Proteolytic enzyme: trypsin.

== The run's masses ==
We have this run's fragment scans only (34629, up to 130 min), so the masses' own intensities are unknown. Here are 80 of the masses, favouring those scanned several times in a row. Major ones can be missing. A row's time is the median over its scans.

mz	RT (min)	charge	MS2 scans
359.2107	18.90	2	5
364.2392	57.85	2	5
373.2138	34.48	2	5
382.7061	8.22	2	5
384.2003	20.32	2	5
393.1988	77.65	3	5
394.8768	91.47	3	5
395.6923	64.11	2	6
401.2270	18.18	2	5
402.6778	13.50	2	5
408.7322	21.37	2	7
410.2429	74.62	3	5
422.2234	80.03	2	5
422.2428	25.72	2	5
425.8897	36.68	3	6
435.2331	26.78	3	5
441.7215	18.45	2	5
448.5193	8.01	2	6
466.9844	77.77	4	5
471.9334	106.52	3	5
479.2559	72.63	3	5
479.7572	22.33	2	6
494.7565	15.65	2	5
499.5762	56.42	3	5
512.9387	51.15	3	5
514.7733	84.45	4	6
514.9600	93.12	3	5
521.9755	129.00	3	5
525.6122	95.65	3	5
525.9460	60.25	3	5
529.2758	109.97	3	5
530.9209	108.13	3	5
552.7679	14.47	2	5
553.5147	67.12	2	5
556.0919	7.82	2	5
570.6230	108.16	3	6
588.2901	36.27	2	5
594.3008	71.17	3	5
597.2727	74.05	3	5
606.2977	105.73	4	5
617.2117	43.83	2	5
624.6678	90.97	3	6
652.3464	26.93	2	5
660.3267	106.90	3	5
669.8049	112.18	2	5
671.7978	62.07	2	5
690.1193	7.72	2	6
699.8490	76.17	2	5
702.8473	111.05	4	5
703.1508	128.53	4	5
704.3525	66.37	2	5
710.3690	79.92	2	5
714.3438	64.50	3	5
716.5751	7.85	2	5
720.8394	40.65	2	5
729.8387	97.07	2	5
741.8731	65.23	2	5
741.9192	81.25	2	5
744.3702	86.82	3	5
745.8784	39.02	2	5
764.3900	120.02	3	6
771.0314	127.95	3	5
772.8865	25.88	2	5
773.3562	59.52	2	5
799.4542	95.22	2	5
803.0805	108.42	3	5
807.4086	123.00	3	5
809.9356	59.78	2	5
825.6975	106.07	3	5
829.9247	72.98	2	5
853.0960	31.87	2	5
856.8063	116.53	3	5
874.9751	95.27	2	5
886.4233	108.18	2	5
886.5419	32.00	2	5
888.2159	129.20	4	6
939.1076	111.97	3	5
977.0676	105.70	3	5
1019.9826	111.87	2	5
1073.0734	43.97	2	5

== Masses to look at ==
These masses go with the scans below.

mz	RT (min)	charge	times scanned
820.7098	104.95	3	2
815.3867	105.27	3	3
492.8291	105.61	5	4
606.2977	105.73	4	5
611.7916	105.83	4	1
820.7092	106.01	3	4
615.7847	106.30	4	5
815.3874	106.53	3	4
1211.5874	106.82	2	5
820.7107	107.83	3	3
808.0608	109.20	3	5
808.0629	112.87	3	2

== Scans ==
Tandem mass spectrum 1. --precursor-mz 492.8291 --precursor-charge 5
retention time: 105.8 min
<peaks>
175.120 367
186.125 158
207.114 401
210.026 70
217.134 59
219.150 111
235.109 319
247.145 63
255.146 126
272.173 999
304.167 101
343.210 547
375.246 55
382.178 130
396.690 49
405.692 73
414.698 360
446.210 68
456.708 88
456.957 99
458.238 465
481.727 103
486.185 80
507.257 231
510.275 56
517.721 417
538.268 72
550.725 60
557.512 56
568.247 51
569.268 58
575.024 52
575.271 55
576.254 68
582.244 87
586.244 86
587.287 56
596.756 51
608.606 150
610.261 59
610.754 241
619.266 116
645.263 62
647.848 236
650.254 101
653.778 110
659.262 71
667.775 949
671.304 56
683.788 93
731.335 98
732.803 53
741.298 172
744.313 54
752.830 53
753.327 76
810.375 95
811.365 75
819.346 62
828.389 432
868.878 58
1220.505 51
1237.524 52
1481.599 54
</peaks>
Ion assignments: 272.173 = y2, 343.210 = y3, 458.238 = y4, 828.389 = y8, 207.114 = a2, 175.120 = y1, 414.698 = y8++, 235.109 = b2, 507.257 = y10++, 186.125 = int. GK, 608.606 = y17+++, 382.178 = b3, 255.146 = y2-NH3, 219.150 = int. FV-CO, 304.167 = int. FVG, 731.335 = y7, 810.375 = y8-H2O, 486.185 = int. PGSED, 811.365 = y8-NH3, 405.692 = y8-H2O++, 538.268 = b5, 576.254 = y16+++, 247.145 = int. FV, 569.268 = y5-H2O, 510.275 = a5, 587.287 = y5, 1220.505 = b11
Matches:
- YAFVGVPFDEGNIGKPGSEDAPR + a calcium ion in place of two protons (+37.947 Da) (site open) (90%)

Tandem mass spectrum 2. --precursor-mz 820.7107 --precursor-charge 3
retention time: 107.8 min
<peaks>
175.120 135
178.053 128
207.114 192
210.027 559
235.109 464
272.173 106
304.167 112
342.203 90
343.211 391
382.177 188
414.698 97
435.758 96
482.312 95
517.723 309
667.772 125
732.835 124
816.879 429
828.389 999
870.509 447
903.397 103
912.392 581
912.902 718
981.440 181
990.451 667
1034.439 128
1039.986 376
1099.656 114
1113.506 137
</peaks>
Ion assignments: 828.389 = y8, 912.902 = y17++ iso1, 990.451 = y19++, 912.392 = y17++, 235.109 = b2, 816.879 = b15++, 343.211 = y3, 1039.986 = y20++, 207.114 = a2, 382.177 = b3, 981.440 = y19-H2O++, 1113.506 = y21++, 175.120 = y1, 1034.439 = b9, 304.167 = int. FVG, 272.173 = y2, 903.397 = y17-H2O++, 414.698 = y8++
Matches:
- YAFVGVPFDEGNIGKPGSEDAPR and a calcium ion in place of two protons (+37.947 Da), position not fixed by the fragments (40%)

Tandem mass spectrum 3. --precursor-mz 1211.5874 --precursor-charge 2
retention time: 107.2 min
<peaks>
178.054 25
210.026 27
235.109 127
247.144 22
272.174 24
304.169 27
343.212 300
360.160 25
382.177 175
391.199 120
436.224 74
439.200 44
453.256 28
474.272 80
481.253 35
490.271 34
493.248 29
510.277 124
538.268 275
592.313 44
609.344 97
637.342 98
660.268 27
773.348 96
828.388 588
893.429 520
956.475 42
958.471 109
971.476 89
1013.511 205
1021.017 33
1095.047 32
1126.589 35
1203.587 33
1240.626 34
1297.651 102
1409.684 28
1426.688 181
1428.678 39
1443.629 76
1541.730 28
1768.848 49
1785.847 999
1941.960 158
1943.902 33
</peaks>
Compared with scan 1, this peptide measures about 37.95 Da lighter. The peaks in common include scan 1's b2, b3, b5, y2, y3 and y8.
Ion assignments: 1785.847 = y17, 828.388 = y8, 893.429 = y17++, 343.212 = y3, 538.268 = b5, 1013.511 = y10, 1426.688 = y14, 382.177 = b3, 1941.960 = y19, 235.109 = b2, 510.277 = a5, 1297.651 = y13, 637.342 = b6, 609.344 = a6, 971.476 = y19++, 1768.848 = y17-NH3, 956.475 = y9, 1126.589 = y11, 481.253 = b4, 1240.626 = y12, 1021.017 = y20++, 1541.730 = y15, 1409.684 = b13, 304.169 = int. FVG, 660.268 = int. PFDEGN, 360.160 = int. PFD, 272.174 = y2, 247.144 = int. FV
Matches:
- YAFVGVPFDEGNIGKPGSEDAPR (99%)

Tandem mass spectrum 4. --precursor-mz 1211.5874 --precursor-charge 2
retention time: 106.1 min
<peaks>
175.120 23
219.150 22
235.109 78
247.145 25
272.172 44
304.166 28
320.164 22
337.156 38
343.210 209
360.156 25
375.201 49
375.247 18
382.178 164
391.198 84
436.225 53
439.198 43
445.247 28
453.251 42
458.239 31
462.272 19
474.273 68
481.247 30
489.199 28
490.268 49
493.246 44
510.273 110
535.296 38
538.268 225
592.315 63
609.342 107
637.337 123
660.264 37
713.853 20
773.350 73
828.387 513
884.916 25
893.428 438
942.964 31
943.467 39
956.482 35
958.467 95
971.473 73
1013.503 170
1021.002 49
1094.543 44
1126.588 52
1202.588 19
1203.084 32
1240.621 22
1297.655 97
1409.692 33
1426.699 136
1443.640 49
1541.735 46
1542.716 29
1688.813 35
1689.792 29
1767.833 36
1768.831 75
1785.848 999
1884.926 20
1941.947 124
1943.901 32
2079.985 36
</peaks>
Same precursor as scan 3. Recurring here: that scan's y13, y14, y15, y17, y17++, y19, y19++ and y20++.
Ion assignments: 1785.848 = y17, 828.387 = y8, 893.428 = y17++, 538.268 = b5, 343.210 = y3, 1013.503 = y10, 382.178 = b3, 1426.699 = y14, 1941.947 = y19, 637.337 = b6, 510.273 = a5, 609.342 = a6, 1297.655 = y13, 235.109 = b2, 1768.831 = y17-NH3, 971.473 = y19++, 1126.588 = y11, 1021.002 = y20++, 375.201 = int. AFVG, 1541.735 = y15, 1094.543 = y21++, 272.172 = y2, 453.251 = a4, 943.467 = y18++ iso1, 660.264 = int. PFDEGN, 1767.833 = y17-H2O, 2079.985 = b20, 956.482 = y9, 1409.692 = b13, 1203.084 = prec-NH3++, 458.239 = y4, 942.964 = y18++, 481.247 = b4, 489.199 = int. PFDE, 304.166 = int. FVG, 360.156 = int. PFD, 247.145 = int. FV, 884.916 = y17-NH3++, 175.120 = y1, 219.150 = int. FV-CO, 1884.926 = y18, 713.853 = y14++, 1202.588 = prec-H2O++
Matches:
- YAFVGVPFDEGNIGKPGSEDAPR (99%)

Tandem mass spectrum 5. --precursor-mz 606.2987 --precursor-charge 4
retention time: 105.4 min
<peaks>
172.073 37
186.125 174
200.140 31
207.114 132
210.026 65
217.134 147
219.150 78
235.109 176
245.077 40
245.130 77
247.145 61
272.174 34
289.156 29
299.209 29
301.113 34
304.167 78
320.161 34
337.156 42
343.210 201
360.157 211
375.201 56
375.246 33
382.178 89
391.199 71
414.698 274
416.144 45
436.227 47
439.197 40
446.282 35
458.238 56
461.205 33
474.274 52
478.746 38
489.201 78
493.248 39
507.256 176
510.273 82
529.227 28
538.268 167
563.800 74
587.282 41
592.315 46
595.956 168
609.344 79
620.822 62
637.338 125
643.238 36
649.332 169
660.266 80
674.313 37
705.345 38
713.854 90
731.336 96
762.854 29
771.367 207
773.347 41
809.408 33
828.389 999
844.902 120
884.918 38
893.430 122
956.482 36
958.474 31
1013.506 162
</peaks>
Same neutral mass as scan 3, at another charge, but 2 min earlier. Shared peaks include that scan's b5, b6, y2, y3, y8, y9, y10 and y17++.
Ion assignments: 828.389 = y8, 414.698 = y8++, 360.157 = int. PFD, 771.367 = y15++, 343.210 = y3, 235.109 = b2, 507.256 = y10++, 186.125 = int. GK, 649.332 = y13++, 595.956 = y17+++, 538.268 = b5, 1013.506 = y10, 217.134 = int. PF-CO, 207.114 = a2, 637.338 = b6, 893.430 = y17++, 844.902 = y16++, 731.336 = y7, 713.854 = y14++, 382.178 = b3, 510.273 = a5, 660.266 = int. PFDEGN, 609.344 = a6, 304.167 = int. FVG, 489.201 = int. PFDE, 219.150 = int. FV-CO, 245.130 = int. PF, 563.800 = y11++, 620.822 = y12++, 247.145 = int. FV, 458.238 = y4, 416.144 = int. DEGN, 587.282 = y5, 245.077 = int. DE, 478.746 = y9++, 884.918 = y17-NH3++, 705.345 = y14-NH3++, 674.313 = y6, 172.073 = int. GN, 956.482 = y9, 272.174 = y2, 301.113 = int. EGN, 299.209 = int. IGK, 762.854 = y15-NH3++
Matches:
- YAFVGVPFDEGNIGKPGSEDAPR (99%)

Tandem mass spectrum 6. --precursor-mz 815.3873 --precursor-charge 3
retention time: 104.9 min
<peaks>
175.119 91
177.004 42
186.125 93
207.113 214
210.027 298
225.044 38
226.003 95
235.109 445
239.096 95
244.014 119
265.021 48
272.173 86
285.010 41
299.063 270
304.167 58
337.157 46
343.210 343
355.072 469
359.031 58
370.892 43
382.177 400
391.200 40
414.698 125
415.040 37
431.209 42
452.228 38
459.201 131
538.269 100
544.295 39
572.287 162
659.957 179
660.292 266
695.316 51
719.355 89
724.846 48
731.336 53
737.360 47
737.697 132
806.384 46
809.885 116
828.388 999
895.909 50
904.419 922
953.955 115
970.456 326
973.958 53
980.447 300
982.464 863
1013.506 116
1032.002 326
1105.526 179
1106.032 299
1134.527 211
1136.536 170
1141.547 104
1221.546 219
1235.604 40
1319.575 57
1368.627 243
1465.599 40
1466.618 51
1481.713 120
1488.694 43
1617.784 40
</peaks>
Against scan 5, this peptide measures about 21.97 Da heavier. The peaks in common include that scan's b3, b5, y2, y3, y7, y8, y8++ and y10. Shifted by that mass, divided by the ion's charge: scan 5's y14++ to 724.846, y17++ to 904.419.
Ion assignments: 828.388 = y8, 904.419 = y17++, 982.464 = y19++, 235.109 = b2, 382.177 = b3, 343.210 = y3, 1032.002 = y20++, 1106.032 = y21++ iso1, 207.113 = a2, 1105.526 = y21++, 414.698 = y8++, 1013.506 = y10, 953.955 = y18++, 538.269 = b5, 186.125 = int. GK, 175.119 = y1, 272.173 = y2, 304.167 = int. FVG, 973.958 = y19-NH3++, 731.336 = y7, 895.909 = y17-NH3++, 724.846 = y14++, 737.360 = y21+++, 1488.694 = b14
Matches:
- YAFVGVPFDEGNIGKPGSEDAPR plus a sodium ion in place of a proton (+21.982 Da), site not determined (90%)

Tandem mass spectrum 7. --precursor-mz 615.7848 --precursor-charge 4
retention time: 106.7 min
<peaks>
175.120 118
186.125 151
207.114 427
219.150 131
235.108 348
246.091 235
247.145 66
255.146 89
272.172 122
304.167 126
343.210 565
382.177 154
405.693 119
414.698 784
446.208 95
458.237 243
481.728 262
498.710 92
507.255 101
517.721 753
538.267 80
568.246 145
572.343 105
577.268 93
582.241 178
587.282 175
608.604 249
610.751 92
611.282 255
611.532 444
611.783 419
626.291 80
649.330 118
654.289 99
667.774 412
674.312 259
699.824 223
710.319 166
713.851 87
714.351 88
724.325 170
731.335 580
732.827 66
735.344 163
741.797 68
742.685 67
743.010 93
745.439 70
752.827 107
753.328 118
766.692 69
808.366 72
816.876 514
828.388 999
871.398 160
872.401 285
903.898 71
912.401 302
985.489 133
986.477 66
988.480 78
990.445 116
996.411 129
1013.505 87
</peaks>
Same neutral mass as scan 1, in a different charge state. Recurring here: that scan's y3, y4, y5, y7, y8, y8++, y10++ and y17+++.
Ion assignments: 828.388 = y8, 414.698 = y8++, 731.335 = y7, 343.210 = y3, 816.876 = b15++, 611.532 = prec-NH3++++, 207.114 = a2, 611.783 = prec-NH3++++ iso1, 235.108 = b2, 912.401 = y17++, 674.312 = y6, 611.282 = prec-H2O++++, 608.604 = y17+++, 458.237 = y4, 587.282 = y5, 382.177 = b3, 186.125 = int. GK, 219.150 = int. FV-CO, 304.167 = int. FVG, 272.172 = y2, 405.693 = y8-H2O++, 175.120 = y1, 649.330 = y13++, 990.445 = y19++, 507.255 = y10++, 255.146 = y2-NH3, 714.351 = y14++ iso1, 713.851 = y14++, 1013.505 = y10, 538.267 = b5, 808.366 = b15-NH3++, 742.685 = y21+++, 247.145 = int. FV
Matches:
- YAFVGVPFDEGNIGKPGSEDAPR, carrying a calcium ion in place of two protons (+37.947 Da) at an undetermined site (90%)

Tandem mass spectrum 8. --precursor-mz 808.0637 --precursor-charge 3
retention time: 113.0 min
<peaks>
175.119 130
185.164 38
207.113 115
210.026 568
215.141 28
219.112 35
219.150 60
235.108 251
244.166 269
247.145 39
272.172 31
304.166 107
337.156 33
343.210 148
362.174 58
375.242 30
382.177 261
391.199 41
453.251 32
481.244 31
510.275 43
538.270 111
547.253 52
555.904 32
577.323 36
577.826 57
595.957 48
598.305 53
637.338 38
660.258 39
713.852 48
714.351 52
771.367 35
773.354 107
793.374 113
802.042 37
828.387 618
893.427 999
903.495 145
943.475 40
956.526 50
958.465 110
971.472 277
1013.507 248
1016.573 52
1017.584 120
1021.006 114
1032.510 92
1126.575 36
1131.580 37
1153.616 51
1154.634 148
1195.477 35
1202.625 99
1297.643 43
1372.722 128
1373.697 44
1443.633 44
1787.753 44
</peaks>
The same neutral mass as scan 5, at another charge, but 8 min later. Recurring here: that scan's b6, y2, y3, y8, y10, y14++, y15++ and y17++.
Ion assignments: 893.427 = y17++, 828.387 = y8, 971.472 = y19++, 382.177 = b3, 235.108 = b2, 1013.507 = y10, 343.210 = y3, 175.119 = y1, 207.113 = a2, 1021.006 = y20++, 538.270 = b5, 304.166 = int. FVG, 219.150 = int. FV-CO, 714.351 = y14++ iso1, 713.852 = y14++, 510.275 = a5, 1297.643 = y13, 247.145 = int. FV, 637.338 = b6, 1126.575 = y11, 219.112 = int. AF, 771.367 = y15++, 453.251 = a4, 272.172 = y2, 481.244 = b4
Matches:
- YAFVGVPFDEGNIGKPGSEDAPR (99%)

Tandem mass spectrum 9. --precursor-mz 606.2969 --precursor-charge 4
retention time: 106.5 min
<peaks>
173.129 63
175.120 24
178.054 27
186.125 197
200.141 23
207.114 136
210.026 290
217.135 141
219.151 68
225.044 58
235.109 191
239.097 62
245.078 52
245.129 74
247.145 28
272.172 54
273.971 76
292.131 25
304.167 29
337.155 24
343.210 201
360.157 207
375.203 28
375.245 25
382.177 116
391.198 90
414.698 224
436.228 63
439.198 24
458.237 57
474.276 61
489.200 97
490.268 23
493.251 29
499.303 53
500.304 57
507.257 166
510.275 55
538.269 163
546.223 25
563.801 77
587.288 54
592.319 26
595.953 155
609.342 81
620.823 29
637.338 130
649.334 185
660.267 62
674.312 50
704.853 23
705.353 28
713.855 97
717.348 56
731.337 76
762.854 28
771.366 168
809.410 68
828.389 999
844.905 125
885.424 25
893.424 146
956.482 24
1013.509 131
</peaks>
Same neutral mass as scan 3, at another charge. Shared peaks include scan 3's b5, b6, y2, y3, y8, y9, y10 and y17++.
Ion assignments: 828.389 = y8, 414.698 = y8++, 360.157 = int. PFD, 343.210 = y3, 186.125 = int. GK, 235.109 = b2, 649.334 = y13++, 771.366 = y15++, 507.257 = y10++, 538.269 = b5, 595.953 = y17+++, 893.424 = y17++, 217.135 = int. PF-CO, 207.114 = a2, 1013.509 = y10, 637.338 = b6, 844.905 = y16++, 382.177 = b3, 489.200 = int. PFDE, 713.855 = y14++, 609.342 = a6, 563.801 = y11++, 731.337 = y7, 245.129 = int. PF, 219.151 = int. FV-CO, 660.267 = int. PFDEGN, 458.237 = y4, 510.275 = a5, 272.172 = y2, 587.288 = y5, 245.078 = int. DE, 674.312 = y6, 620.823 = y12++, 304.167 = int. FVG, 705.353 = y14-H2O++ iso1, 762.854 = y15-NH3++, 247.145 = int. FV, 375.203 = int. AFVG, 546.223 = int. PFDEG, 956.482 = y9, 175.120 = y1, 704.853 = y14-H2O++
Matches:
- YAFVGVPFDEGNIGKPGSEDAPR (99%)

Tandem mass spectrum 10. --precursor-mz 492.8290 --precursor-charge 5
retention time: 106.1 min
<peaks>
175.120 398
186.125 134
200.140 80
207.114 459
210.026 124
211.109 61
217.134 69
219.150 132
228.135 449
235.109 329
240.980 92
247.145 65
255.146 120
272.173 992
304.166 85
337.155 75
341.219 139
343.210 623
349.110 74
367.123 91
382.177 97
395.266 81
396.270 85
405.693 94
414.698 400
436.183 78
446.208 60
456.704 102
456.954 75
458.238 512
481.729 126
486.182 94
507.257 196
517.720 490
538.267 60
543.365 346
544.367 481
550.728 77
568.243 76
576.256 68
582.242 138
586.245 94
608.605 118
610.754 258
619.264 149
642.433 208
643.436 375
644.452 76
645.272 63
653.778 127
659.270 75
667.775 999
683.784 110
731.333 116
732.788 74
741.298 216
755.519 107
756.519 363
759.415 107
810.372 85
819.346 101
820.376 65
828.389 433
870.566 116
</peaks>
The same precursor as scan 1 and at about the same time. Recurring here: that scan's y3, y4, y7, y8, y8++, y10++, y16+++ and y17+++.
Ion assignments: 272.173 = y2, 343.210 = y3, 458.238 = y4, 207.114 = a2, 828.389 = y8, 414.698 = y8++, 175.120 = y1, 235.109 = b2, 507.257 = y10++, 255.146 = y2-NH3, 608.605 = y17+++, 731.333 = y7, 382.177 = b3, 486.182 = int. PGSED, 405.693 = y8-H2O++, 810.372 = y8-H2O, 304.166 = int. FVG, 576.256 = y16+++, 538.267 = b5
Matches:
- YAFVGVPFDEGNIGKPGSEDAPR + a calcium ion in place of two protons (+37.947 Da) (site open) (90%)

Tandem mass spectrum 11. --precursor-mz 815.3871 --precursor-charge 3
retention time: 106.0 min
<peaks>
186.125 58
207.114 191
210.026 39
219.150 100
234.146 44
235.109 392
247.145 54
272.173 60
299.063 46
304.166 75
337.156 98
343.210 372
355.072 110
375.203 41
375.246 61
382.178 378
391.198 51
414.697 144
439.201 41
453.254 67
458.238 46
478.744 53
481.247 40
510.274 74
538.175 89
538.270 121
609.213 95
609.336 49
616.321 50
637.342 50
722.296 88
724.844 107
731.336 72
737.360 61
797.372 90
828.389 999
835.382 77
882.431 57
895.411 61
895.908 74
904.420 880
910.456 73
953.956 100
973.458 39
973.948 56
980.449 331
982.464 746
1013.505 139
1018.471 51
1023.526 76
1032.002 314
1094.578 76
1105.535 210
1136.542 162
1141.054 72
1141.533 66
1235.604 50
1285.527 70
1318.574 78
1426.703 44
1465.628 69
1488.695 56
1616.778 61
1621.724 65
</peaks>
The same precursor as scan 6. A modification may sit on another residue here, which would move the fragments between the two sites. Recurring here: that scan's y8++, y10, y17++, y18++, y19++, y20++, y21++ and y21+++.
Ion assignments: 828.389 = y8, 904.420 = y17++, 982.464 = y19++, 235.109 = b2, 382.178 = b3, 343.210 = y3, 1032.002 = y20++, 1105.535 = y21++, 207.114 = a2, 414.697 = y8++, 1013.505 = y10, 538.270 = b5, 219.150 = int. FV-CO, 953.956 = y18++, 1318.574 = b12, 304.166 = int. FVG, 510.274 = a5, 895.908 = y17-NH3++, 1141.054 = y22++, 731.336 = y7, 453.254 = a4, 737.360 = y21+++, 895.411 = y17-H2O++, 1616.778 = b15, 272.173 = y2, 186.125 = int. GK, 973.948 = y19-NH3++, 1488.695 = b14, 247.145 = int. FV, 478.744 = y9++, 1018.471 = b9, 637.342 = b6, 458.238 = y4, 1426.703 = y14, 375.203 = int. AFVG, 481.247 = b4, 973.458 = y19-H2O++
Matches:
- YAFVGVPFDEGNIGKPGSEDAPR + a sodium ion in place of a proton (+21.982 Da) (site open) (90%)

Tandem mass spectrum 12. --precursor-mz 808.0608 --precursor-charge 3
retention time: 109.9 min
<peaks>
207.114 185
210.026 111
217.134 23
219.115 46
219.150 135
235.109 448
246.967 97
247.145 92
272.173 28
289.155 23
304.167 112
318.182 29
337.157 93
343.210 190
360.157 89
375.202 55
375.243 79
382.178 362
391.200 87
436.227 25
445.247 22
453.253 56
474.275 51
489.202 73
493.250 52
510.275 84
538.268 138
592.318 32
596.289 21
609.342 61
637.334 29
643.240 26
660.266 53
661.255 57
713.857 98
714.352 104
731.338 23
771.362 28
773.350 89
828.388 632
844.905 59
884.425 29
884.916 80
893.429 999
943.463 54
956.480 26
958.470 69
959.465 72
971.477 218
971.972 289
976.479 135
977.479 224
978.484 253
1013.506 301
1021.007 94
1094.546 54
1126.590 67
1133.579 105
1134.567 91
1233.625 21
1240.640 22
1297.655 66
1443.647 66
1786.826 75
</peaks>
Same neutral mass as scan 3, in a different charge state, but 3 min later. Recurring here: that scan's y9, y10, y11, y12, y13, y17++, y19++ and y20++.
Ion assignments: 893.429 = y17++, 828.388 = y8, 235.109 = b2, 382.178 = b3, 1013.506 = y10, 971.972 = y19++ iso1, 978.484 = b9-H2O, 971.477 = y19++, 343.210 = y3, 207.114 = a2, 538.268 = b5, 219.150 = int. FV-CO, 304.167 = int. FVG, 714.352 = y14++ iso1, 713.857 = y14++, 1021.007 = y20++, 247.145 = int. FV, 360.157 = int. PFD, 510.275 = a5, 884.916 = y17-NH3++, 489.202 = int. PFDE, 1126.590 = y11, 1297.655 = y13, 609.342 = a6, 844.905 = y16++, 375.202 = int. AFVG, 1094.546 = y21++, 660.266 = int. PFDEGN, 219.115 = int. AF, 637.334 = b6, 884.425 = y17-H2O++, 318.182 = int. AFV, 272.173 = y2, 771.362 = y15++, 956.480 = y9, 731.338 = y7, 1240.640 = y12
Matches:
- YAFVGVPFDEGNIGKPGSEDAPR (99%)

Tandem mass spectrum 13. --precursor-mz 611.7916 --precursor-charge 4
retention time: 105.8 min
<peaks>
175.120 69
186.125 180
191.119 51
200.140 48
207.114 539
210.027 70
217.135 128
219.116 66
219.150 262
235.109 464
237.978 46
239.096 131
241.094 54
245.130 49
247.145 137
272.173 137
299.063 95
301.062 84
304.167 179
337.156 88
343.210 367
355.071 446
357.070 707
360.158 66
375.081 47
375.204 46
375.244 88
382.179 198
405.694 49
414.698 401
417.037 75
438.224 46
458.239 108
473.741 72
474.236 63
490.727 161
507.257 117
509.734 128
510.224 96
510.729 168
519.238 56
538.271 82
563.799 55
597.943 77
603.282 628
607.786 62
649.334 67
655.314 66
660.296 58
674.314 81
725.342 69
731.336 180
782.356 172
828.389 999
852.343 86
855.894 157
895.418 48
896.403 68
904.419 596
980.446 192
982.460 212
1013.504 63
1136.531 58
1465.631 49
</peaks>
The same neutral mass as scan 11, in a different charge state and at about the same time. The peaks in common include scan 11's y3, y4, y7, y8, y8++, y10, y17++ and y19++.
Ion assignments: 828.389 = y8, 603.282 = y17+++, 904.419 = y17++, 207.114 = a2, 235.109 = b2, 414.698 = y8++, 343.210 = y3, 219.150 = int. FV-CO, 982.460 = y19++, 382.179 = b3, 731.336 = y7, 186.125 = int. GK, 304.167 = int. FVG, 782.356 = y15++, 855.894 = y16++, 272.173 = y2, 247.145 = int. FV, 217.135 = int. PF-CO, 507.257 = y10++, 458.239 = y4, 538.271 = b5, 674.314 = y6, 175.120 = y1, 649.334 = y13++, 219.116 = int. AF, 655.314 = y19+++, 1013.504 = y10, 563.799 = y11++, 191.119 = int. AF-CO, 405.694 = y8-H2O++, 245.130 = int. PF, 895.418 = y17-H2O++, 375.204 = int. AFVG
Matches:
- YAFVGVPFDEGNIGKPGSEDAPR and a sodium ion in place of a proton (+21.982 Da), position not fixed by the fragments (90%)

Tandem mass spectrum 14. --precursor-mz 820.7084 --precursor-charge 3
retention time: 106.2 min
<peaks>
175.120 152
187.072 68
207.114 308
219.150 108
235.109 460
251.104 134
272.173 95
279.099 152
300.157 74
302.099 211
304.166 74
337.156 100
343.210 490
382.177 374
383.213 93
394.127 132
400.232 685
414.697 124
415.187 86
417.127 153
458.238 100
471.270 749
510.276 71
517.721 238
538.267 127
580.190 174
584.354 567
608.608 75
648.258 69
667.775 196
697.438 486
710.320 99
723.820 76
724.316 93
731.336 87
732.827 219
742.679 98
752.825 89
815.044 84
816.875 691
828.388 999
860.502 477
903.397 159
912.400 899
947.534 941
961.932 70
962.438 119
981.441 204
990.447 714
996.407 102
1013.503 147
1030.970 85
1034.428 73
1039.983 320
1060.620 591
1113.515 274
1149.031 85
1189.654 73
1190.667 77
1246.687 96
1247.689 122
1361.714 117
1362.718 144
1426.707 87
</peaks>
Same neutral mass as scan 10, at another charge and at about the same time. Shared peaks include scan 10's b5, y1, y2, y3, y4, y7, y8 and y8++.
Ion assignments: 828.388 = y8, 912.400 = y17++, 990.447 = y19++, 816.875 = b15++, 343.210 = y3, 235.109 = b2, 382.177 = b3, 1039.983 = y20++, 207.114 = a2, 1113.515 = y21++, 981.441 = y19-H2O++, 903.397 = y17-H2O++, 175.120 = y1, 1013.503 = y10, 538.267 = b5, 414.697 = y8++, 962.438 = y18++ iso1, 458.238 = y4, 742.679 = y21+++, 272.173 = y2, 1426.707 = y14, 731.336 = y7, 1149.031 = y22++, 1030.970 = y20-H2O++, 815.044 = prec-NH3+++, 304.166 = int. FVG, 1034.428 = b9, 510.276 = a5, 961.932 = y18++, 187.072 = int. EG
Matches:
- YAFVGVPFDEGNIGKPGSEDAPR, carrying a calcium ion in place of two protons (+37.947 Da) at an undetermined site (90%)

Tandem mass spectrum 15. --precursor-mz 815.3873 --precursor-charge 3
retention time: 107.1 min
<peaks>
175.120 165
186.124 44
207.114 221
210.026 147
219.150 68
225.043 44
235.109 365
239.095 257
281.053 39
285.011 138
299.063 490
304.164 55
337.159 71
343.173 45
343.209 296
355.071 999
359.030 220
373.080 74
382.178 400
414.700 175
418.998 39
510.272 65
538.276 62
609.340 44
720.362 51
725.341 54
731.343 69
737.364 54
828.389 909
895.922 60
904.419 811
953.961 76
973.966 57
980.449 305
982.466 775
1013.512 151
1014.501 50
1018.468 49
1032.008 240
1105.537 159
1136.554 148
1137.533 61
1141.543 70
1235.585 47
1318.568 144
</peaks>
Same precursor as scan 6, but 2 min later. A modification may sit on another residue here, which would move the fragments between the two sites. The peaks in common include that scan's y8++, y10, y17++, y18++, y19++, y20++, y21++ and y21+++.
Ion assignments: 828.389 = y8, 904.419 = y17++, 982.466 = y19++, 382.178 = b3, 235.109 = b2, 343.209 = y3, 1032.008 = y20++, 207.114 = a2, 414.700 = y8++, 175.120 = y1, 1105.537 = y21++, 1013.512 = y10, 1318.568 = b12, 953.961 = y18++, 731.343 = y7, 510.272 = a5, 538.276 = b5, 895.922 = y17-NH3++, 973.966 = y19-NH3++, 737.364 = y21+++, 1018.468 = b9, 186.124 = int. GK
Matches:
- YAFVGVPFDEGNIGKPGSEDAPR plus a sodium ion in place of a proton (+21.982 Da), site not determined (90%)

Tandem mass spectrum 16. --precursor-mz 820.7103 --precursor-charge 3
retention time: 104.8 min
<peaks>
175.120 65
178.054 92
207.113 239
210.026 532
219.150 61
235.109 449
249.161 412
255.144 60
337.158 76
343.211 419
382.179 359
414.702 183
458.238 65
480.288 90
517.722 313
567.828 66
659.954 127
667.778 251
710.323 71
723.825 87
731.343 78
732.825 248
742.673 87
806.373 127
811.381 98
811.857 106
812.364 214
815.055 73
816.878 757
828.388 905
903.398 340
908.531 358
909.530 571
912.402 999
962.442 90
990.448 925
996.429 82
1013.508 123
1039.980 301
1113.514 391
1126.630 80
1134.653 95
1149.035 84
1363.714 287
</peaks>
Same neutral mass as scan 1, in a different charge state. A modification may sit on another residue here, which would move the fragments between the two sites. Shared peaks include that scan's b2, b3, y1, y3, y4, y7, y8 and y8++.
Ion assignments: 912.402 = y17++, 990.448 = y19++, 828.388 = y8, 816.878 = b15++, 235.109 = b2, 343.211 = y3, 1113.514 = y21++, 382.179 = b3, 903.398 = y17-H2O++, 1039.980 = y20++, 732.825 = y14++, 207.113 = a2, 414.702 = y8++, 1013.508 = y10, 723.825 = y14-H2O++, 1149.035 = y22++, 731.343 = y7, 458.238 = y4, 175.120 = y1, 255.144 = y2-NH3
Matches:
- YAFVGVPFDEGNIGKPGSEDAPR with a calcium ion in place of two protons (+37.947 Da); the site is not settled (90%)

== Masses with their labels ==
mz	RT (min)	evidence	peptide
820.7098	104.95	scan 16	YAFVGVPFDEGNIGKPGSEDAPR + a calcium ion in place of two protons (+37.947 Da) (site open)
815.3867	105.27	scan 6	YAFVGVPFDEGNIGKPGSEDAPR and a sodium ion in place of a proton (+21.982 Da), position not fixed by the fragments
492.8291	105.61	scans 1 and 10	YAFVGVPFDEGNIGKPGSEDAPR plus a calcium ion in place of two protons (+37.947 Da), site not determined
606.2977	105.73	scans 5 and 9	YAFVGVPFDEGNIGKPGSEDAPR
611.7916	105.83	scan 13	YAFVGVPFDEGNIGKPGSEDAPR and a sodium ion in place of a proton (+21.982 Da), position not fixed by the fragments
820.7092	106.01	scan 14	YAFVGVPFDEGNIGKPGSEDAPR, carrying a calcium ion in place of two protons (+37.947 Da) at an undetermined site
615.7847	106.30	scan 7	YAFVGVPFDEGNIGKPGSEDAPR, carrying a calcium ion in place of two protons (+37.947 Da) at an undetermined site
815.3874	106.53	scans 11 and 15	YAFVGVPFDEGNIGKPGSEDAPR plus a sodium ion in place of a proton (+21.982 Da), site not determined
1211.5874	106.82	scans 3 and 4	YAFVGVPFDEGNIGKPGSEDAPR
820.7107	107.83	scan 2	YAFVGVPFDEGNIGKPGSEDAPR with a calcium ion in place of two protons (+37.947 Da) (unlocalised) (only a guess)
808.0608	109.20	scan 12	YAFVGVPFDEGNIGKPGSEDAPR
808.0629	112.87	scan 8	YAFVGVPFDEGNIGKPGSEDAPR